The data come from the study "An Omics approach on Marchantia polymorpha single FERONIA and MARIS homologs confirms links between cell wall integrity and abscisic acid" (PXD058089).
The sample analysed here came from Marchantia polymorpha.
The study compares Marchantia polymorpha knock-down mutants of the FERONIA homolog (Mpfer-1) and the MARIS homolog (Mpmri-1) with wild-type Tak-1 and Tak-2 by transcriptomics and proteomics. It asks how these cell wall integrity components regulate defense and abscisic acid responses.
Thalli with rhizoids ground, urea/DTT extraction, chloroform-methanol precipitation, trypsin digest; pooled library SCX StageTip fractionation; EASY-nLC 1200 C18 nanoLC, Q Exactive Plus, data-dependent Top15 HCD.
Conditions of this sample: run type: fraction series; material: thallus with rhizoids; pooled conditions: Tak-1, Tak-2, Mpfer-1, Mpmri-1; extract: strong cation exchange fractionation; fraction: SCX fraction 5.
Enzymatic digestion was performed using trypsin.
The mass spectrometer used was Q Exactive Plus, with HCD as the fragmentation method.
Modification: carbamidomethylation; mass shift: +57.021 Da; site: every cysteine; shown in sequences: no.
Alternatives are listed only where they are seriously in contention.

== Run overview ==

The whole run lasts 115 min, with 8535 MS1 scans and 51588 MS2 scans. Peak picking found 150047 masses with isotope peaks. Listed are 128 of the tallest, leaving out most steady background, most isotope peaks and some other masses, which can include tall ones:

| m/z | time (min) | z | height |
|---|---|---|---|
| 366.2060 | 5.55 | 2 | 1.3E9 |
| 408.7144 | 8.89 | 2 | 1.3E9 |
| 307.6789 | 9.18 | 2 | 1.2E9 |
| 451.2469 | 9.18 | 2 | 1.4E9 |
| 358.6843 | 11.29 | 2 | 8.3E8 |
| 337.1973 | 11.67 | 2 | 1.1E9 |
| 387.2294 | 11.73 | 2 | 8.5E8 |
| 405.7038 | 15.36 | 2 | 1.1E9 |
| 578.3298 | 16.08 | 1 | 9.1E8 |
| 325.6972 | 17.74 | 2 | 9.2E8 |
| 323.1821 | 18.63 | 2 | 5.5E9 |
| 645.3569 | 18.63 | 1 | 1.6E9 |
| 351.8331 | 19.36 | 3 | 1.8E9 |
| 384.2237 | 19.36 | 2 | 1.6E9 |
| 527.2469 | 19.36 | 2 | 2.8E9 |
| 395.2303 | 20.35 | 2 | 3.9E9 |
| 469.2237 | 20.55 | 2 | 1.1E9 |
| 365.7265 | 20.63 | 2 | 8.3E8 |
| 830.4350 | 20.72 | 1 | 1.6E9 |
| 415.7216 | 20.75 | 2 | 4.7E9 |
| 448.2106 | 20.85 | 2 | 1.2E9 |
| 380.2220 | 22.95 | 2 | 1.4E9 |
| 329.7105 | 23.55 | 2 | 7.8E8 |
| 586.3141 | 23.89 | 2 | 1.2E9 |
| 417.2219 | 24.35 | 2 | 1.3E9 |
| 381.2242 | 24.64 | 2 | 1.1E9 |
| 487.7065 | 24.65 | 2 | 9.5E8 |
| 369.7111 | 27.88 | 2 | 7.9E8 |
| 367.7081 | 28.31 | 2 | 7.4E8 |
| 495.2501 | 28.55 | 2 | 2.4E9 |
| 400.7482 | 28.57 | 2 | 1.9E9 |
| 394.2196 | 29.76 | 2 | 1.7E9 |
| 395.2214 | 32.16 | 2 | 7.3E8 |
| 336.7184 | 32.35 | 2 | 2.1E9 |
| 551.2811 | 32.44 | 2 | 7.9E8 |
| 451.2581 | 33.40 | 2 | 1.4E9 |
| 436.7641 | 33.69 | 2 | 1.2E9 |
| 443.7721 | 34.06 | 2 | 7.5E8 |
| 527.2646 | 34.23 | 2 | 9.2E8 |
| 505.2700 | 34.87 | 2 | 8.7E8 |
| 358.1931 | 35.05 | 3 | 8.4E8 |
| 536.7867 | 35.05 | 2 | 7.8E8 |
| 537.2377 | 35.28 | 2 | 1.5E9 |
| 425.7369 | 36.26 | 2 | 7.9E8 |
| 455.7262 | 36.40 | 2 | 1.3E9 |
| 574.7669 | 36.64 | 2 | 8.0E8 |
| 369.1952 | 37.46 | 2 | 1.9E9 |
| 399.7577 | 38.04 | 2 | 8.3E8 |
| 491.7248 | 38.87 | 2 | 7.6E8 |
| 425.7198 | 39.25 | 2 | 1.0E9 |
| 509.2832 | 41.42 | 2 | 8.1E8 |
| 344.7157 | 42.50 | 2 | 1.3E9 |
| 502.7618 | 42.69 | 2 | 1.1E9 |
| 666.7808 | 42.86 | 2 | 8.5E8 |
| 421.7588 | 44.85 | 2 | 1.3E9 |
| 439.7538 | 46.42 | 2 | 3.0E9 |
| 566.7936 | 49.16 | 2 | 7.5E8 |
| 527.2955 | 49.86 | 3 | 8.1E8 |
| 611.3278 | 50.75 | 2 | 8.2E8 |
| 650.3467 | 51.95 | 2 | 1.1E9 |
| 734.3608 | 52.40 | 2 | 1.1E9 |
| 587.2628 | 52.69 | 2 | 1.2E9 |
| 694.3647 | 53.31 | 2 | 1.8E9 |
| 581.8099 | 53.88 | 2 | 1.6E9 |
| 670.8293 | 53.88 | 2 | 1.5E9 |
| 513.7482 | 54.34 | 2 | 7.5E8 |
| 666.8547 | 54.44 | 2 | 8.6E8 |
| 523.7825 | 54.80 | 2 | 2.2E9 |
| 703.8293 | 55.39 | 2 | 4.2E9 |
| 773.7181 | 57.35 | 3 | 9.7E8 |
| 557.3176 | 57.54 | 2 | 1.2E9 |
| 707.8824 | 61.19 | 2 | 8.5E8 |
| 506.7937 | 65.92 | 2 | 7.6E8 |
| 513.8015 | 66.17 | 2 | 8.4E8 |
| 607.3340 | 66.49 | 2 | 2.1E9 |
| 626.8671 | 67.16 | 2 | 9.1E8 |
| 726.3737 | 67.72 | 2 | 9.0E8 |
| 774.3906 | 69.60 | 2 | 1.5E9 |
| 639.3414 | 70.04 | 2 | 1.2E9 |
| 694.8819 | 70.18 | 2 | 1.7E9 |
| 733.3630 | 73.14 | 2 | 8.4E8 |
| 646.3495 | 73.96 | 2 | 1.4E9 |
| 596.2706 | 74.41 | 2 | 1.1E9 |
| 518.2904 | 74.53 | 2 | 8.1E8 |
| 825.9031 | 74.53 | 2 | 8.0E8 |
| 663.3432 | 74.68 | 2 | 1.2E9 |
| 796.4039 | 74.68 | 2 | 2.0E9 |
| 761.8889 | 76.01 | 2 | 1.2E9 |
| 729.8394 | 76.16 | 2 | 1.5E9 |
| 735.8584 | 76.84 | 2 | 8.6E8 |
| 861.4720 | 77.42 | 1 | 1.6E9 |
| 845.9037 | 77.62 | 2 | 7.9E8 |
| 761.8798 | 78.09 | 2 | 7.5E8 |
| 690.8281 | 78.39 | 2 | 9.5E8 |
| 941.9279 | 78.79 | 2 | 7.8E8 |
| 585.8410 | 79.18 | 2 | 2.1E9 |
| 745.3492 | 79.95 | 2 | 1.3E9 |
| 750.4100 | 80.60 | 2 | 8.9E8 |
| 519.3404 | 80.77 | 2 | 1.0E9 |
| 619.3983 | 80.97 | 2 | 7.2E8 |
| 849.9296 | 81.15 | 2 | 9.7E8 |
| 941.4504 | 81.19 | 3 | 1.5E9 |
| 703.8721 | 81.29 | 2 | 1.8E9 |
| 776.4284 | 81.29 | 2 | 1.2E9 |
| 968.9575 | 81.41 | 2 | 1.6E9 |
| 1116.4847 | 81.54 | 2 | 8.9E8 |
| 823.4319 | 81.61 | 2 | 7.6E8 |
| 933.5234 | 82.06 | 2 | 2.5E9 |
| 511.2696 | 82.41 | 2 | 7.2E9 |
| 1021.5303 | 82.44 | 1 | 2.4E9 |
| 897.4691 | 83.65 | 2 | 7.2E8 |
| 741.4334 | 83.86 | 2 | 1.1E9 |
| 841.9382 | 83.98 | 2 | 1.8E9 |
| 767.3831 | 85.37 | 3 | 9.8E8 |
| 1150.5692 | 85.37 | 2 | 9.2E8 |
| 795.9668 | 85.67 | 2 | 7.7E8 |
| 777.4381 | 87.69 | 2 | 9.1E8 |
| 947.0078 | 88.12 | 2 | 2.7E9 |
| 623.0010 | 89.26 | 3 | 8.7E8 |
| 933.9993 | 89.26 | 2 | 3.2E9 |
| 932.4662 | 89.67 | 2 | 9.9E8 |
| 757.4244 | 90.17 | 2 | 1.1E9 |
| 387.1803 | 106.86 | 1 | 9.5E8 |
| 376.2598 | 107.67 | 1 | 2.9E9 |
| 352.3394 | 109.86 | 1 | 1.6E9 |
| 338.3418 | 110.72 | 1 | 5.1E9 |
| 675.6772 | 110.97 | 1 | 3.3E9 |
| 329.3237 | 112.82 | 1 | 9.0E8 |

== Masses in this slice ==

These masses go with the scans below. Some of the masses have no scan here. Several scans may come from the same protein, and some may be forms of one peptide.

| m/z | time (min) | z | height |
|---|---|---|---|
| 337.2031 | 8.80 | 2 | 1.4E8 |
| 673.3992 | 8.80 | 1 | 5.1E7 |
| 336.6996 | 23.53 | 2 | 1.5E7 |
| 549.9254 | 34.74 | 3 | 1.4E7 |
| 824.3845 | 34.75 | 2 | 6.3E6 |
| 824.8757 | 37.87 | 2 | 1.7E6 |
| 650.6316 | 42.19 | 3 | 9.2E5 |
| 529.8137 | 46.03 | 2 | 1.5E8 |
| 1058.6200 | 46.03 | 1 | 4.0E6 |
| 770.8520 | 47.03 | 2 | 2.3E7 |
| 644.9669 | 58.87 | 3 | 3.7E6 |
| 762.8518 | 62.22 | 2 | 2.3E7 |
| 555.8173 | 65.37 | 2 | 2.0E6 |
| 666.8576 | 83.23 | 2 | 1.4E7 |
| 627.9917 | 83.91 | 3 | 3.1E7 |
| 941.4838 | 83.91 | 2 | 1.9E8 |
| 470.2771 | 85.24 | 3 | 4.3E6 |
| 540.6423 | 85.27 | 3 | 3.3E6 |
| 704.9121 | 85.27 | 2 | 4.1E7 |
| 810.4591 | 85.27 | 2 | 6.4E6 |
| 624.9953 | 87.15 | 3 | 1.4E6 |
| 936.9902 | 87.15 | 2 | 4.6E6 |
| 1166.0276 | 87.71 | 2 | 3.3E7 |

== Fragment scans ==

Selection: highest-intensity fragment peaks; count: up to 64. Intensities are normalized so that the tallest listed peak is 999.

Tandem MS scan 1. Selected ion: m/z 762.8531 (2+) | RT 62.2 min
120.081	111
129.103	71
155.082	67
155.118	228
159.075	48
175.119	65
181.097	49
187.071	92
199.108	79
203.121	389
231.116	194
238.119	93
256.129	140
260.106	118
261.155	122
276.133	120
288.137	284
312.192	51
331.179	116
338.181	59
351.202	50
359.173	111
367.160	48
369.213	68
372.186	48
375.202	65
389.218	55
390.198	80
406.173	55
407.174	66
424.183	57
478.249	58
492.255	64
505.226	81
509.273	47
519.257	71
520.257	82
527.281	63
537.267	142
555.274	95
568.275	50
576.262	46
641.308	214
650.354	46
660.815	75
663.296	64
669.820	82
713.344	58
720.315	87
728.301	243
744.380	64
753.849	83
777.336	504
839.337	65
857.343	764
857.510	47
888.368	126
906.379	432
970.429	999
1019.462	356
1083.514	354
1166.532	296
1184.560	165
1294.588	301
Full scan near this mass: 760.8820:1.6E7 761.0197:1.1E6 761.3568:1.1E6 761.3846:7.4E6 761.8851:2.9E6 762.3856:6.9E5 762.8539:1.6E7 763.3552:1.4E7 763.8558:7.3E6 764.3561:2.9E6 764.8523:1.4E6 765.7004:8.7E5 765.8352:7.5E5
Matched peaks: y2 +NK 261.16; y3 +E 390.20; y4 +D 505.23; y5 +A 576.26; y6 +S 663.30; y7 +G 720.32; y8 +G 777.34; y9 +E 906.38; y10 +L 1019.46; y11 +F 1166.53; y13 +GA 1294.59; b2 +VM 231.12; b3 +G 288.14; b4 +A 359.17; y1-H2O 129.10; y3-H2O 372.19; y9-H2O 888.37; a2 203.12; a4 331.18; parent-H2O^2+ 753.85; MGA internal 260.11; GAF internal 276.13; GAFL internal 389.22; MGAF internal 407.17; imm(F) 120.08
Call: VMGAFLEGGSADENK
Estimated confidence: almost certain
Protein: monodehydroascorbate reductase (NADH) (AXG93_773s1090, A0A176W9S5)

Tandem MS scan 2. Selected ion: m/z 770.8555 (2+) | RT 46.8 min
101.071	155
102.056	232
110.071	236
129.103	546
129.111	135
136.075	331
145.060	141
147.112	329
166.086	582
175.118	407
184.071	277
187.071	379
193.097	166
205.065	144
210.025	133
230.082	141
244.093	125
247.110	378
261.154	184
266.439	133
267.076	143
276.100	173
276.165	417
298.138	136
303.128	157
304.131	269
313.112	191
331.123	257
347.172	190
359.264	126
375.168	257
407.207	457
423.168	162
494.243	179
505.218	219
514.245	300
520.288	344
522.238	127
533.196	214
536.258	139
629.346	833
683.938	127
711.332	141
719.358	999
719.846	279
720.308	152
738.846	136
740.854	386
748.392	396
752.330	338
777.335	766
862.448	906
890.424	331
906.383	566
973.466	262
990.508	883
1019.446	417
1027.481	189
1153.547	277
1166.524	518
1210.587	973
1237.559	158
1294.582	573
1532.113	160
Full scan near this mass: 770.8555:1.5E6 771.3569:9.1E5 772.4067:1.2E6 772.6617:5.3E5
Relative to scan 1, this peptide measures about 16.00 Da heavier. The peaks in common include scan 1's y2, y4, y7, y8, y9, y10, y11 and y13. Moved by the same mass: scan 1's b4 to 375.17.
Matched peaks: y1 +K 147.11; y2 +N 261.15; y4 +DE 505.22; y7 +GSA 720.31; y8 +G 777.34; y9 +E 906.38; y10 +L 1019.45; y11 +F 1166.52; y12 +A 1237.56; y13 +G 1294.58; b2 +VM(ox) 247.11; b3 +G 304.13; b4 +A 375.17; b5 +F 522.24; y1-H2O 129.10; a4 347.17; a5 494.24; parent-CH4SO^2+ 738.85; EGG internal 244.09; M(ox)GA internal 276.10; EGGS internal 331.12; M(ox)GAF internal 423.17; imm(E) 102.06
Call: VM(ox)GAFLEGGSADENK
Estimated confidence: highly likely
Protein: monodehydroascorbate reductase (NADH) (AXG93_773s1090, A0A176W9S5)

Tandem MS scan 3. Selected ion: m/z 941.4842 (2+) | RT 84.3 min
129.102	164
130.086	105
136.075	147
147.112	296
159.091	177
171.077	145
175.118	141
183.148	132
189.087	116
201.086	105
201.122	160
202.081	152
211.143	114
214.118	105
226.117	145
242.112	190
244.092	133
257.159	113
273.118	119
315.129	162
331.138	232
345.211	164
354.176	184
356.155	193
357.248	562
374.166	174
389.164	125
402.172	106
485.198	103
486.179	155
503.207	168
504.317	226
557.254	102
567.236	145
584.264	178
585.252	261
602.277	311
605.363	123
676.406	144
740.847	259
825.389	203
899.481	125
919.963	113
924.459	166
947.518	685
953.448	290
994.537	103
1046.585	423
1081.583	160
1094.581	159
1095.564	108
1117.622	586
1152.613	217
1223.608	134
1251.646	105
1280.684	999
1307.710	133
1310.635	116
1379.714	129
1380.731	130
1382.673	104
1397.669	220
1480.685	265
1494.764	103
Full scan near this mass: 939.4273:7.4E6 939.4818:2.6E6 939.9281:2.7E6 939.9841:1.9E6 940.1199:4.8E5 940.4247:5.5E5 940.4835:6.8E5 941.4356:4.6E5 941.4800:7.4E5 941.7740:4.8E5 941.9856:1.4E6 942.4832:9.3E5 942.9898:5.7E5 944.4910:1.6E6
Matched peaks: y1 +K 147.11; y3 +PL 357.25; y4 +F 504.32; y5 +T 605.36; y6 +A 676.41; y9 +GDV 947.52; y10 +V 1046.59; y11 +A 1117.62; y12 +Y 1280.68; b2 +TS 189.09; b4 +AE 389.16; b5 +N 503.21; b6 +V 602.28; y1-H2O 129.10; y1-NH3 130.09; b2-H2O 171.08; b3-H2O 242.11; b5-H2O 485.20; b5-NH3 486.18; b6-H2O 584.26; b6-NH3 585.25; PL-CO internal 183.15; AE internal 201.09; PL internal 211.14; NV internal 214.12; EN internal 244.09; AEN internal 315.13; imm(Y) 136.08
Call: TSAENVYAVGDVATFPLK
Estimated confidence: almost certain
Protein: monodehydroascorbate reductase (NADH) (AXG93_773s1090, A0A176W9S5)

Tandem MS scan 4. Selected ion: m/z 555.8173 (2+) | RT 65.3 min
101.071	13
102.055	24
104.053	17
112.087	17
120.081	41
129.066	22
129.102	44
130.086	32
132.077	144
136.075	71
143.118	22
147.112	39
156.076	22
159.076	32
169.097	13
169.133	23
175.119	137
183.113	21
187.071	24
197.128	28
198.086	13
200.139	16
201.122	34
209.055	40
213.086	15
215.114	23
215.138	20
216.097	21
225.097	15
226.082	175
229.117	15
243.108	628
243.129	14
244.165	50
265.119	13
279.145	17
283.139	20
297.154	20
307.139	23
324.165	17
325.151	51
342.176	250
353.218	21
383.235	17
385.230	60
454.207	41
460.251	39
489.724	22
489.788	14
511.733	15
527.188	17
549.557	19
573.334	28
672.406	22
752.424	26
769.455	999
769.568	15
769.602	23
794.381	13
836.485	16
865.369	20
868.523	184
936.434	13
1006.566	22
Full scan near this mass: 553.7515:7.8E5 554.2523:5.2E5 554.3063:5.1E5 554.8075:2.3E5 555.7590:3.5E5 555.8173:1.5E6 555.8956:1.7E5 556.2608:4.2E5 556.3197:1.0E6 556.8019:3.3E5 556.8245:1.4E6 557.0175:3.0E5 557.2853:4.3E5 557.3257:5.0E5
Matched peaks: y1 +R 175.12; y4 +GLD 460.25; y5 +L 573.33; y6 +V 672.41; y7 +P 769.46; y7^2+ 385.23; y8 +V 868.52; b2 +NQ 243.11; b3 +V 342.18; y7-NH3 752.42; y9-H2O^2+ 489.79; b2-H2O 225.10; b2-NH3 226.08; b3-H2O 324.17; b3-NH3 325.15; a2 215.11; VP-CO internal 169.13; VP internal 197.13; LD-CO internal 201.12; LD internal 229.12; imm(Q) 101.07; imm(R-NH3) 112.09
Call: NQVPVLGLDR
Estimated confidence: almost certain
Protein: monodehydroascorbate reductase (NADH) (AXG93_773s1090, A0A176W9S5)

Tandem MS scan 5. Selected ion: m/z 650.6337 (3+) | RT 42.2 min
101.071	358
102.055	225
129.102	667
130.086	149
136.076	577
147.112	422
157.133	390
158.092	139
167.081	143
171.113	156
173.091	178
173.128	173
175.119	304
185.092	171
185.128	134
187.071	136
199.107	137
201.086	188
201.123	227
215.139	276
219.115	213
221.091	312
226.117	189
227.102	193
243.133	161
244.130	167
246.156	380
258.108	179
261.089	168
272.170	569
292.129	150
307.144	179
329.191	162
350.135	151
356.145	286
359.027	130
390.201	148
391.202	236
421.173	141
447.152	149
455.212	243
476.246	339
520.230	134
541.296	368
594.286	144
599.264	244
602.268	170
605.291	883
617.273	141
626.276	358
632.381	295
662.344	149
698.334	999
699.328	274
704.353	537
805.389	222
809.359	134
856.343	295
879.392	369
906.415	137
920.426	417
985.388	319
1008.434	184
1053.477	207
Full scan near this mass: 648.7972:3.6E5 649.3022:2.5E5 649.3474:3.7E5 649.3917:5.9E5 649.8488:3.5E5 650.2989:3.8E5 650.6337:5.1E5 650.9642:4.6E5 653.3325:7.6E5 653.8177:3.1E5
Matched peaks: y1 +R 175.12; y2 +A 246.16; y4 +TE 476.25; y5 +E 605.29; y6 +V 704.35; y8 +DT 920.43; y11^2+ +PSM(ox) 626.28; b2 +KD 244.13; b5 +PEE 599.26; b6 +V 698.33; y1-NH3 158.09; y11-H2O^2+ 617.27; b2-H2O 226.12; b2-NH3 227.10; PEE internal 356.15; PSM(ox)D internal 447.15; PEEV internal 455.21; imm(E) 102.06
Call: KDPEEVPSM(ox)DTVETEAR as its M+1 isotope
Estimated confidence: almost certain
Protein: Autophagy-related protein 3 (Mp_7g11950, A0AAF6BYL4)

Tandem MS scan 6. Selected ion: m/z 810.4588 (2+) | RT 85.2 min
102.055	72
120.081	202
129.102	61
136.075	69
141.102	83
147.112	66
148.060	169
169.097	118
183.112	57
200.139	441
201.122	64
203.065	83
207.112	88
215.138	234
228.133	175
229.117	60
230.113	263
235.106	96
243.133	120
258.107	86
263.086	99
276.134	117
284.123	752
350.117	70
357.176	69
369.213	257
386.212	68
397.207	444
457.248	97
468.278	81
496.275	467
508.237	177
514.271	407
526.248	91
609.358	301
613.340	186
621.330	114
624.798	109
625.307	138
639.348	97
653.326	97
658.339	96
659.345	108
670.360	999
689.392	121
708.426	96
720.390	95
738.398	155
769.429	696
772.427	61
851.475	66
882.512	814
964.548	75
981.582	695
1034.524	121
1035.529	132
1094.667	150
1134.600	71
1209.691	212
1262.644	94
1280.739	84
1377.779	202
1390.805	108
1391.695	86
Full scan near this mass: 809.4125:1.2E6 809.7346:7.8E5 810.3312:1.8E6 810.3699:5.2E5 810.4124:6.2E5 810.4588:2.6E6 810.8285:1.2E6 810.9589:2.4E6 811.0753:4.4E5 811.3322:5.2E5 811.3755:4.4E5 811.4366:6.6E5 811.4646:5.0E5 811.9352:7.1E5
Matched peaks: y2 +PN 230.11; y3 +R 386.21; y4 +A 457.25; y5 +G 514.27; y6 +V 613.34; y7 +G 670.36; y8 +V 769.43; y9 +I 882.51; y10 +V 981.58; y11 +I 1094.67; y12 +D 1209.69; y14 +PA 1377.78; y14^2+ 689.39; b2 +EL 243.13; b5 +PAD 526.25; b7 +IV 738.40; b14 1390.81; y10-NH3 964.55; b5-H2O 508.24; b7-H2O 720.39; a1 102.06; a2 215.14; PA-CO internal 141.10; PA internal 169.10; DI-CO internal 201.12; VGA internal 228.13; DI internal 229.12; PAD internal 284.12; LPAD internal 397.21; PADIV internal 496.28; PADIVI internal 609.36
Call: ELPADIVIVGVGARPN
Estimated confidence: almost certain
Protein: monodehydroascorbate reductase (NADH) (AXG93_773s1090, A0A176W9S5)

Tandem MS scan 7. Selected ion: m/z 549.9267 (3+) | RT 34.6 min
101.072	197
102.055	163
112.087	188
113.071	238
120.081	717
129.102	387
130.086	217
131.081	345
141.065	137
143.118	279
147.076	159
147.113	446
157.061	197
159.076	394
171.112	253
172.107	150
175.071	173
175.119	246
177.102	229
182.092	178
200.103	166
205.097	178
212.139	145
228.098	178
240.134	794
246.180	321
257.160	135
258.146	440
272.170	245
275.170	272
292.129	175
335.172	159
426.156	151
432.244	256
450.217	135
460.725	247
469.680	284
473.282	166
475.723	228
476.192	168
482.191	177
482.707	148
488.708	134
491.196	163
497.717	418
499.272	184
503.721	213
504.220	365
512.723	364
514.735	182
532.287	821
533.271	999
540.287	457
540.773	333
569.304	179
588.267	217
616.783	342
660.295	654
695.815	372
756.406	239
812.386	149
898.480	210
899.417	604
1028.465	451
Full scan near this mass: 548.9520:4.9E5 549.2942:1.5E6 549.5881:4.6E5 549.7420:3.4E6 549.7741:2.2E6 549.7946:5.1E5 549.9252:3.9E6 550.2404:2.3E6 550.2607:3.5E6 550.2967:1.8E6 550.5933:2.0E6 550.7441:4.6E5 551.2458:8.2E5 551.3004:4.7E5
Matched peaks: y1 +K 147.11; y2 +V 246.18; y4 +GE 432.24; y5 +H 569.30; y7 +NE 812.39; y8 +S 899.42; y8^2+ 450.22; y9 +E 1028.47; y9^2+ 514.74; y10^2+ +F 588.27; y11^2+ +G 616.78; y12^2+ +S 660.30; y13^2+ +A 695.82; b2 +GT 159.08; b3 +V 258.15; y1-H2O 129.10; y1-NH3 130.09; b2-H2O 141.07; b3-H2O 240.13; a2 131.08; SGF internal 292.13; imm(E) 102.06; imm(F) 120.08
Call: GTVASGFESNEHGEVK
Estimated confidence: almost certain
Protein: monodehydroascorbate reductase (NADH) (AXG93_773s1090, A0A176W9S5)

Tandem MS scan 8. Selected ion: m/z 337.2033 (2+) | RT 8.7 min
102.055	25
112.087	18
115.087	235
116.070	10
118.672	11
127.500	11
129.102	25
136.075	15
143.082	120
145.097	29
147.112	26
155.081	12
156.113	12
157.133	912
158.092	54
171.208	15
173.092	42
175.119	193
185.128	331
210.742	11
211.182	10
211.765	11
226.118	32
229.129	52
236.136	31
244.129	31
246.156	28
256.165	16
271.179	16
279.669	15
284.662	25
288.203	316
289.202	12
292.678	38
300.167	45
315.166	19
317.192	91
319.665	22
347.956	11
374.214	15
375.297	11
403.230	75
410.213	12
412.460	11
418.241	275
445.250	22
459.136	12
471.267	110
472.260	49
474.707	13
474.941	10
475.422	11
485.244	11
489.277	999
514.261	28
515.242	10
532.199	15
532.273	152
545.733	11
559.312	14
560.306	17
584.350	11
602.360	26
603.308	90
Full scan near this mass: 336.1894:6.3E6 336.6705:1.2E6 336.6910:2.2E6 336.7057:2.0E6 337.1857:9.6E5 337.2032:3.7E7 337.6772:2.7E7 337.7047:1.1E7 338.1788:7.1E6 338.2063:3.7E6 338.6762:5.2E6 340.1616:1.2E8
Matched peaks: y1 +R 175.12; y2 +A 246.16; y3 +A 317.19; y4 +T 418.24; y5 +A 489.28; y6 +L 602.36; b2 +AL 185.13; b3 +A 256.17; y1-NH3 158.09; y2-NH3 229.13; y3-NH3 300.17; y5-H2O 471.27; y5-H2O^2+ 236.14; y6-H2O 584.35; y6-H2O^2+ 292.68; a2 157.13; AA-CO internal 115.09; AA internal 143.08; AT-CO internal 145.10; AT-H2O internal 155.08; AT internal 173.09; ATA-H2O internal 226.12; ATA internal 244.13; ATAA internal 315.17; imm(R-NH3) 112.09
Call: ALATAAR
Estimated confidence: almost certain
Protein: monodehydroascorbate reductase (NADH) (AXG93_773s1090, A0A176W9S5)

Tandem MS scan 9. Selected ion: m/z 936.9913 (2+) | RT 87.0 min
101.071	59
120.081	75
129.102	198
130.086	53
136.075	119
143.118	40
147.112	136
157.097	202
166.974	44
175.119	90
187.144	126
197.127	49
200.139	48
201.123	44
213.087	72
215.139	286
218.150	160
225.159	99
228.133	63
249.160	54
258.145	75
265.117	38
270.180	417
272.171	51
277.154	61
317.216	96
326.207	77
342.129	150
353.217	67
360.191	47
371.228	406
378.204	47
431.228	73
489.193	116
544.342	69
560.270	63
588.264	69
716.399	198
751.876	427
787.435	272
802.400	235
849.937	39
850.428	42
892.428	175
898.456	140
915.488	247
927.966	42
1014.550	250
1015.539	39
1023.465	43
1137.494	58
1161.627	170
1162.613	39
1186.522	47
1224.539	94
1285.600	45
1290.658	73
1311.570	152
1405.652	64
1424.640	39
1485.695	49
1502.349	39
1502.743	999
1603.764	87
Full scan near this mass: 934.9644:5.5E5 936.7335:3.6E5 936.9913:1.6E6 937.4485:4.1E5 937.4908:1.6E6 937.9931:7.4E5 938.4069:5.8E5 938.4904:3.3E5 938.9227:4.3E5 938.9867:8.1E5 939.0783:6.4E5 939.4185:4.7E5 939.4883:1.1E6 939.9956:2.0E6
Matched peaks: y1 +K 147.11; y2 +A 218.15; y3 +V 317.22; y5 +NL 544.34; y7 +GD 716.40; y8 +A 787.44; y9 +Q 915.49; y10 +V 1014.55; y11 +F 1161.63; y12 +E 1290.66; y14 +PD 1502.74; y14^2+ 751.88; y15^2+ +T 802.40; b2 +GV 157.10; b3 +L 270.18; b4 +T 371.23; y1-NH3 130.09; y2-H2O 200.14; y2-NH3 201.12; y9-NH3 898.46; y16-H2O^2+ 849.94; y16-NH3^2+ 850.43; b4-H2O 353.22; a2 129.10; LT-CO internal 187.14; LT-H2O internal 197.13; PD internal 213.09; LT internal 215.14; VQ internal 228.13; PDE internal 342.13; PDEF internal 489.19; PDEFV internal 588.26; imm(Q) 101.07; imm(F) 120.08
Call: GVLTPDEFVQAGDNLVAK
Estimated confidence: almost certain
Protein: Autophagy-related protein 3 (Mp_7g11950, A0AAF6BYL4)

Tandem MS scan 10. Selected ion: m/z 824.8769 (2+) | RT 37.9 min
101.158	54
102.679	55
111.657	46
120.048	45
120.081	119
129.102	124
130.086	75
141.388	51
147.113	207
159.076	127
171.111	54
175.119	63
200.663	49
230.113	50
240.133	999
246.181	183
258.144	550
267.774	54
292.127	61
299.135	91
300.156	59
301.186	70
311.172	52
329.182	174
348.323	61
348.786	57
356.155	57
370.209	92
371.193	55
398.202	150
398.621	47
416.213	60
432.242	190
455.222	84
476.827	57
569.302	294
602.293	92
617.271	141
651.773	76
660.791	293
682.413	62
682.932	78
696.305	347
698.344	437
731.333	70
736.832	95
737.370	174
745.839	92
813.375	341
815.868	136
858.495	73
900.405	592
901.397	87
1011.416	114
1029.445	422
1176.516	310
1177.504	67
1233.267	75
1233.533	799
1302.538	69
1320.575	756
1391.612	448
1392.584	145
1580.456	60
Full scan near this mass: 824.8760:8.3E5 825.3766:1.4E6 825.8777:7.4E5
Compared with scan 7, this peptide measures about 0.98 Da heavier. Recurring here: scan 7's b2, b3, y1, y2, y4 and y5. Moved by the same mass, divided by the ion's charge: scan 7's y7 to 813.38, y8 to 900.41, y9 to 1029.45, y11^2+ to 617.27, y12^2+ to 660.79.
Matched peaks: y1 +K 147.11; y2 +V 246.18; y4 +GE 432.24; y5 +H 569.30; y6 +E 698.34; y7 +N(deam) 813.38; y8 +S 900.41; y9 +E 1029.45; y10 +F 1176.52; y11 +G 1233.53; y11^2+ 617.27; y12 +S 1320.58; y12^2+ 660.79; y13 +A 1391.61; y13^2+ 696.31; y14^2+ +V 745.84; b2 +GT 159.08; b3 +V 258.14; b4 +A 329.18; b5 +S 416.21; y1-H2O 129.10; y1-NH3 130.09; y14-H2O^2+ 736.83; b3-H2O 240.13; b4-H2O 311.17; b5-H2O 398.20; b6-H2O 455.22; b7-H2O 602.29; b8-H2O 731.33; a4 301.19; parent-H2O^2+ 815.87; VA internal 171.11; SGF internal 292.13; imm(F) 120.08
Call: GTVASGFESN(deam)EHGEVK
Estimated confidence: almost certain
Protein: monodehydroascorbate reductase (NADH) (AXG93_773s1090, A0A176W9S5)

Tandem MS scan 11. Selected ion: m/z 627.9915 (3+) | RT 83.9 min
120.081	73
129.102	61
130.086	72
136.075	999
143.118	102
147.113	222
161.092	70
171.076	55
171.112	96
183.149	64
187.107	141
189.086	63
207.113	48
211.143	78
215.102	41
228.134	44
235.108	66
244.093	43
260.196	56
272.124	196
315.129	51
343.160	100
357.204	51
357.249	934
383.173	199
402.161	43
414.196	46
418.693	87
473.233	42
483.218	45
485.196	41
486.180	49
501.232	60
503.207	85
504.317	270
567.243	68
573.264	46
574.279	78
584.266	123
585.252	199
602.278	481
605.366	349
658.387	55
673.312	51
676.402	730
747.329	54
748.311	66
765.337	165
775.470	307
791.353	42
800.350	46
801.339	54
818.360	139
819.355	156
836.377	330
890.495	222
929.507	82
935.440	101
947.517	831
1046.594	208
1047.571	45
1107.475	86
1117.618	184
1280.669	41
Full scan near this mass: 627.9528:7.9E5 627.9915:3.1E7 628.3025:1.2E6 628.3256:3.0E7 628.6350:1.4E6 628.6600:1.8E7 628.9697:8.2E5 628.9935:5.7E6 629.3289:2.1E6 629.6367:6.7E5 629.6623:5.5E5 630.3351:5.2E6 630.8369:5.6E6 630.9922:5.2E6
The same neutral mass as scan 3, in a different charge state and at about the same time. The peaks in common include scan 3's y3, y4, y5, y6, y9, y10, y11 and y12.
Matched peaks: y1 +K 147.11; y2 +L 260.20; y3 +P 357.25; y4 +F 504.32; y5 +T 605.37; y6 +A 676.40; y7 +V 775.47; y8 +D 890.50; y9 +G 947.52; y10 +V 1046.59; y11 +A 1117.62; y12 +Y 1280.67; b2 +TS 189.09; b5 +AEN 503.21; b6 +V 602.28; b7 +Y 765.34; b8 +A 836.38; b9 +V 935.44; y1-H2O 129.10; y1-NH3 130.09; y6-H2O 658.39; y9-H2O 929.51; b2-H2O 171.08; b5-H2O 485.20; b5-NH3 486.18; b6-H2O 584.27; b6-NH3 585.25; b7-H2O 747.33; b7-NH3 748.31; b8-H2O 818.36; b8-NH3 819.36; a2 161.09; a6 574.28; AV-CO internal 143.12; AV internal 171.11; PL-CO internal 183.15; DV-CO internal 187.11; YA-CO internal 207.11; PL internal 211.14; DV internal 215.10; AVG internal 228.13; YA internal 235.11; EN internal 244.09; VGD internal 272.12; AEN internal 315.13; ENV internal 343.16; SAEN internal 402.16; AENV internal 414.20; imm(F) 120.08; imm(Y) 136.08
Call: TSAENVYAVGDVATFPLK
Estimated confidence: almost certain
Protein: monodehydroascorbate reductase (NADH) (AXG93_773s1090, A0A176W9S5)

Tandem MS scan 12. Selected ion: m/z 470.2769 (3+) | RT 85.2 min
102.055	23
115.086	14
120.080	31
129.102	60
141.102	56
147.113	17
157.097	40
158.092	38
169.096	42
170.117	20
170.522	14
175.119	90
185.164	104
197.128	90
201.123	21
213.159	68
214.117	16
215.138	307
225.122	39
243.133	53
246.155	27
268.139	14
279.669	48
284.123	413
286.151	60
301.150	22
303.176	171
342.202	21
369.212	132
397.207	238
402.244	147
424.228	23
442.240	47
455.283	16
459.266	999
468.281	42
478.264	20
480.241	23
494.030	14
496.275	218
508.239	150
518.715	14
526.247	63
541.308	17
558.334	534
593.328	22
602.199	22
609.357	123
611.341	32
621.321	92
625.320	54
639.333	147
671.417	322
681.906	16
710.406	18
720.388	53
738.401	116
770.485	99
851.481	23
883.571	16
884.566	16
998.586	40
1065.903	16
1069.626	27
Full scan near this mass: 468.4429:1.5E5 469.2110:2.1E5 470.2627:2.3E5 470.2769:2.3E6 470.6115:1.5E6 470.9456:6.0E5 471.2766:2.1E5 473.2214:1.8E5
Relative to scan 6, the neutral mass is about 211.09 Da lighter. Recurring here: scan 6's b2, b5 and b7. Shifted by that mass: that scan's y3 to 175.12 (y1 here), y4 to 246.16 (y2 here), y5 to 303.18 (y3 here), y6 to 402.24 (y4 here), y7 to 459.27 (y5 here).
Matched peaks: y1 +R 175.12; y2 +A 246.16; y3 +G 303.18; y4 +V 402.24; y5 +G 459.27; y6 +V 558.33; y6^2+ 279.67; y7 +I 671.42; y8 +V 770.49; y9 +I 883.57; y10 +D 998.59; y11 +A 1069.63; b2 +EL 243.13; b5 +PAD 526.25; b6 +I 639.33; b7 +V 738.40; b8 +I 851.48; y1-NH3 158.09; y3-NH3 286.15; y5-NH3 442.24; y6-NH3 541.31; b2-H2O 225.12; b5-H2O 508.24; b6-H2O 621.32; b7-H2O 720.39; a1 102.06; a2 215.14; a6 611.34; a7 710.41; VG-CO internal 129.10; PA-CO internal 141.10; VG internal 157.10; PA internal 169.10; IV-CO internal 185.16; IV internal 213.16; GVG internal 214.12; PAD internal 284.12; LPAD internal 397.21; PADIV internal 496.28; PADIVI internal 609.36
Call: ELPADIVIVGVGAR
Estimated confidence: almost certain
Protein: monodehydroascorbate reductase (NADH) (AXG93_773s1090, A0A176W9S5)

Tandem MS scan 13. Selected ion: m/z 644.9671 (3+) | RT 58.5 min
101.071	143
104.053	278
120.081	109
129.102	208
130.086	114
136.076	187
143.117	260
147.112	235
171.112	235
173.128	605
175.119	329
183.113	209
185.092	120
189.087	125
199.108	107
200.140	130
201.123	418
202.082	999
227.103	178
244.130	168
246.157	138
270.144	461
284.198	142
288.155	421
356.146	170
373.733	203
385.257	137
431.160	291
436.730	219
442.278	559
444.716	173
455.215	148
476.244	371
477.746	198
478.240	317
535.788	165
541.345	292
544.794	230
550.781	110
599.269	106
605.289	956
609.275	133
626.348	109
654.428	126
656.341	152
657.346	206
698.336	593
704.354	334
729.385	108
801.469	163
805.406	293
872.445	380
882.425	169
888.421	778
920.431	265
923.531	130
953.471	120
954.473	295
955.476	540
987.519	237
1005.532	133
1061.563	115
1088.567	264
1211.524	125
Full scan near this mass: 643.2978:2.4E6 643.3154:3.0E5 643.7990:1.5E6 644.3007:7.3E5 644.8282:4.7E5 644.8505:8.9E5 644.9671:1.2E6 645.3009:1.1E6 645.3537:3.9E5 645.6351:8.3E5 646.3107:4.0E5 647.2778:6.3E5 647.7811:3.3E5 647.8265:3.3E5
Matched peaks: y1 +R 175.12; y2 +A 246.16; y4 +TE 476.24; y5 +E 605.29; y6 +V 704.35; y7 +T 805.41; y8 +D 920.43; b2 +KD 244.13; b5 +PEE 599.27; b6 +V 698.34; b8 +PS 882.43; y11-H2O^2+ 609.28; b2-NH3 227.10; b11-H2O 1211.52; PEE internal 356.15; PSMD internal 431.16; PEEV internal 455.22; imm(M) 104.05
Call: KDPEEVPSMDTVETEAR
Estimated confidence: almost certain
Protein: Autophagy-related protein 3 (Mp_7g11950, A0AAF6BYL4)

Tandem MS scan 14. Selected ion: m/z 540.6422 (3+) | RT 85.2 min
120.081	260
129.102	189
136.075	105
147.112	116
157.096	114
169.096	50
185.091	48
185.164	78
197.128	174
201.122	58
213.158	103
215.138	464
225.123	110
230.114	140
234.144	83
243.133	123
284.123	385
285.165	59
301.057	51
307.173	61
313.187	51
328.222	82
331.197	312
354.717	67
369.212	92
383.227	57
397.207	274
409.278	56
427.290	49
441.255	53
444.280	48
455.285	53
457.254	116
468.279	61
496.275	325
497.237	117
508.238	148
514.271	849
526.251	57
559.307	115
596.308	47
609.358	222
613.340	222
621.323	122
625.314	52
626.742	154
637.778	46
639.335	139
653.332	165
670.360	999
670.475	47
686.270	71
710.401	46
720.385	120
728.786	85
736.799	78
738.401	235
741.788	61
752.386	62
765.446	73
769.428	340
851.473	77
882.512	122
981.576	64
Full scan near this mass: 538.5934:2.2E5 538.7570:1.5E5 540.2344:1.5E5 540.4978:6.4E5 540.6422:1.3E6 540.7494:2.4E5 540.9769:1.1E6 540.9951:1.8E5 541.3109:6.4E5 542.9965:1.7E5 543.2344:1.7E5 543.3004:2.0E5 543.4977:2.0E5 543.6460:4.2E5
Same neutral mass as scan 6, at another charge and at about the same time. The peaks in common include scan 6's y2, y4, y5, y6, y7, y8, y9 and y10.
Matched peaks: y2 +PN 230.11; y4 +AR 457.25; y5 +G 514.27; y6 +V 613.34; y6^2+ 307.17; y7 +G 670.36; y8 +V 769.43; y9 +I 882.51; y10 +V 981.58; b2 +EL 243.13; b5 +PAD 526.25; b6 +I 639.34; b7 +V 738.40; y6-NH3 596.31; y7-NH3 653.33; b2-H2O 225.12; b5-H2O 508.24; b6-H2O 621.32; b7-H2O 720.39; a2 215.14; a7 710.40; VG-CO internal 129.10; VG internal 157.10; PA internal 169.10; IV-CO internal 185.16; IV internal 213.16; PAD internal 284.12; GAR internal 285.17; VGVG internal 313.19; LPAD internal 397.21; PADIV internal 496.28; PADIVI internal 609.36
Call: ELPADIVIVGVGARPN
Estimated confidence: almost certain
Protein: monodehydroascorbate reductase (NADH) (AXG93_773s1090, A0A176W9S5)

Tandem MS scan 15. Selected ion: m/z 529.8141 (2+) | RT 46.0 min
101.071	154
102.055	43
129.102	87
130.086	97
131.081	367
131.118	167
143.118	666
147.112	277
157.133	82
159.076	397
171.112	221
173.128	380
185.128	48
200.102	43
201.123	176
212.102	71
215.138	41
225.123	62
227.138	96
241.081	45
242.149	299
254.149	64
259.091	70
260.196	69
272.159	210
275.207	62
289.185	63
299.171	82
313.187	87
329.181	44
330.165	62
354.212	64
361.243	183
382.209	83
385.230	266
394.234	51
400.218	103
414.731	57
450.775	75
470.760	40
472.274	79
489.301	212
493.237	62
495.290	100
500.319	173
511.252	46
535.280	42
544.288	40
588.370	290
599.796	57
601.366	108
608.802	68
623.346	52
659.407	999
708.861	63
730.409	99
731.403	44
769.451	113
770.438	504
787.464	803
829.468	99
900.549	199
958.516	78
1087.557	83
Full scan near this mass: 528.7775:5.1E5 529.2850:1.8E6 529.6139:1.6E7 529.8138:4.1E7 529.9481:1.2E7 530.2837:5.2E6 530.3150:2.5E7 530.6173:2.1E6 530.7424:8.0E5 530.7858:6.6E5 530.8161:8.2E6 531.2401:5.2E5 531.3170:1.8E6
Matched peaks: y1 +K 147.11; y2 +I 260.20; y3 +T 361.24; y4 +Q 489.30; y5 +V 588.37; y6 +A 659.41; y7 +Q 787.46; y7^2+ 394.23; y8 +I 900.55; y8^2+ 450.78; b2 +SA 159.08; b3 +I 272.16; b4 +Q 400.22; y1-H2O 129.10; y1-NH3 130.09; y4-NH3 472.27; y7-H2O 769.45; y7-NH3 770.44; y7-H2O^2+ 385.23; b3-H2O 254.15; b4-H2O 382.21; a2 131.08; AV-CO internal 143.12; AI-CO internal 157.13; AV internal 171.11; AI internal 185.13; QA internal 200.10; TI internal 215.14; IQ internal 242.15; QAV internal 299.17; AIQ internal 313.19; VQT internal 329.18; imm(Q) 101.07
Call: SAIQAVQTIK
Estimated confidence: almost certain
Protein: monodehydroascorbate reductase (NADH) (AXG93_773s1090, A0A176W9S5)

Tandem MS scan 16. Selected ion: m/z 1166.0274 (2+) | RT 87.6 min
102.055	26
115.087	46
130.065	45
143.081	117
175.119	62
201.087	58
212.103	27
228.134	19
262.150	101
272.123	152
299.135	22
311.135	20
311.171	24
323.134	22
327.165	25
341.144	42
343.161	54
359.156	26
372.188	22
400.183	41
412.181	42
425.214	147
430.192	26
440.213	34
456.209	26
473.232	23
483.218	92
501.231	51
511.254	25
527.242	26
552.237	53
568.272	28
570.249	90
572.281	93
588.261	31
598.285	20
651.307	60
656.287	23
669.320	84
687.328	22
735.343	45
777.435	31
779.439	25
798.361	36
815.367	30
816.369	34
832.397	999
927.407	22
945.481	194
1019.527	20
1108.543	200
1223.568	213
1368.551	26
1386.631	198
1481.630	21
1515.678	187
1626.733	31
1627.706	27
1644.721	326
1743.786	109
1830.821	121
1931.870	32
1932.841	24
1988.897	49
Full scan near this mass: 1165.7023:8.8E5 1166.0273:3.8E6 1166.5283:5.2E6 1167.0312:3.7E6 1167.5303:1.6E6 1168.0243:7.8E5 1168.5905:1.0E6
Matched peaks: y1 +R 175.12; y2 +S 262.15; y3 +Y 425.21; y4 +F 572.28; y5 +Y 735.34; y6 +P 832.40; y7 +L 945.48; y8 +Y 1108.54; y9 +D 1223.57; y10 +Y 1386.63; y11 +E 1515.68; y12 +E 1644.72; y13 +V 1743.79; y14 +S 1830.82; y15 +T 1931.87; y16 +G 1988.90; b2 +AA 143.08; b3 +E 272.12; b4 +A 343.16; b5 +G 400.18; b6 +T 501.23; b7 +S 588.26; b8 +V 687.33; b9 +E 816.37; y6-NH3 815.37; y12-NH3 1627.71; b6-H2O 483.22; b7-H2O 570.25; b8-H2O 669.32; b9-H2O 798.36; b10-H2O 927.41; b13-H2O 1368.55; b14-H2O 1481.63; a2 115.09; a5 372.19; a6 473.23; AE internal 201.09; EAGT internal 359.16; imm(E) 102.06
Call: AAEAGTSVEEYDYLPYFYSR
Estimated confidence: almost certain
Protein: monodehydroascorbate reductase (NADH) (AXG93_773s1090, A0A176W9S5)

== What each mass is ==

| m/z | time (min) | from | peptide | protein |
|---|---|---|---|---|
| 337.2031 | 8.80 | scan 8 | ALATAAR | monodehydroascorbate reductase (NADH) (A0A176W9S5) |
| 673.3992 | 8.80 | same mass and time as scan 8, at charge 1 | ALATAAR | monodehydroascorbate reductase (NADH) (A0A176W9S5) |
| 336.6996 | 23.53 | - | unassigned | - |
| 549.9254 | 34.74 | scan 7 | GTVASGFESNEHGEVK | monodehydroascorbate reductase (NADH) (A0A176W9S5) |
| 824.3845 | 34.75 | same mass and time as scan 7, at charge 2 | GTVASGFESNEHGEVK | monodehydroascorbate reductase (NADH) (A0A176W9S5) |
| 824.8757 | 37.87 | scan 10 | GTVASGFESN(deam)EHGEVK | monodehydroascorbate reductase (NADH) (A0A176W9S5) |
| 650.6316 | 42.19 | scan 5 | KDPEEVPSM(ox)DTVETEAR as its M+1 isotope | Autophagy-related protein 3 (A0AAF6BYL4) |
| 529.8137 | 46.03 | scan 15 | SAIQAVQTIK | monodehydroascorbate reductase (NADH) (A0A176W9S5) |
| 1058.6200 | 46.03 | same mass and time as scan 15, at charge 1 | SAIQAVQTIK | monodehydroascorbate reductase (NADH) (A0A176W9S5) |
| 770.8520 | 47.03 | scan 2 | VM(ox)GAFLEGGSADENK | monodehydroascorbate reductase (NADH) (A0A176W9S5) |
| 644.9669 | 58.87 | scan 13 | KDPEEVPSMDTVETEAR | Autophagy-related protein 3 (A0AAF6BYL4) |
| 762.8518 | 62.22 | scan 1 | VMGAFLEGGSADENK | monodehydroascorbate reductase (NADH) (A0A176W9S5) |
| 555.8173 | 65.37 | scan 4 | NQVPVLGLDR | monodehydroascorbate reductase (NADH) (A0A176W9S5) |
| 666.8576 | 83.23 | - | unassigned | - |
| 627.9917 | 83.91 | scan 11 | TSAENVYAVGDVATFPLK | monodehydroascorbate reductase (NADH) (A0A176W9S5) |
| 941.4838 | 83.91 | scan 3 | TSAENVYAVGDVATFPLK | monodehydroascorbate reductase (NADH) (A0A176W9S5) |
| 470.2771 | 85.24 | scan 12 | ELPADIVIVGVGAR | monodehydroascorbate reductase (NADH) (A0A176W9S5) |
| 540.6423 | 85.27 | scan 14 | ELPADIVIVGVGARPN | monodehydroascorbate reductase (NADH) (A0A176W9S5) |
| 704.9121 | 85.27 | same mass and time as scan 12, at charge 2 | ELPADIVIVGVGAR | monodehydroascorbate reductase (NADH) (A0A176W9S5) |
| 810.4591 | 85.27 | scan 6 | ELPADIVIVGVGARPN | monodehydroascorbate reductase (NADH) (A0A176W9S5) |
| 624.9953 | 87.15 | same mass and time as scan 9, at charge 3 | GVLTPDEFVQAGDNLVAK | Autophagy-related protein 3 (A0AAF6BYL4) |
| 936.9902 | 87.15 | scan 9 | GVLTPDEFVQAGDNLVAK | Autophagy-related protein 3 (A0AAF6BYL4) |
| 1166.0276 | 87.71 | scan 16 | AAEAGTSVEEYDYLPYFYSR | monodehydroascorbate reductase (NADH) (A0A176W9S5) |

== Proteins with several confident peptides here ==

- Scans 1, 2, 3, 4, 6, 7, 8, 10, 11, 12, 14, 15 and 16: 9 peptides of monodehydroascorbate reductase (NADH) (AXG93_773s1090, A0A176W9S5). These scans cover residues 225-240, 249-264, 287-304, 321-350 and 391-422 of its 456 residues.
- Scans 5, 9 and 13: 2 peptides of Autophagy-related protein 3 (Mp_7g11950, A0AAF6BYL4). These scans cover residues 31-48 and 123-139 of its 318 residues.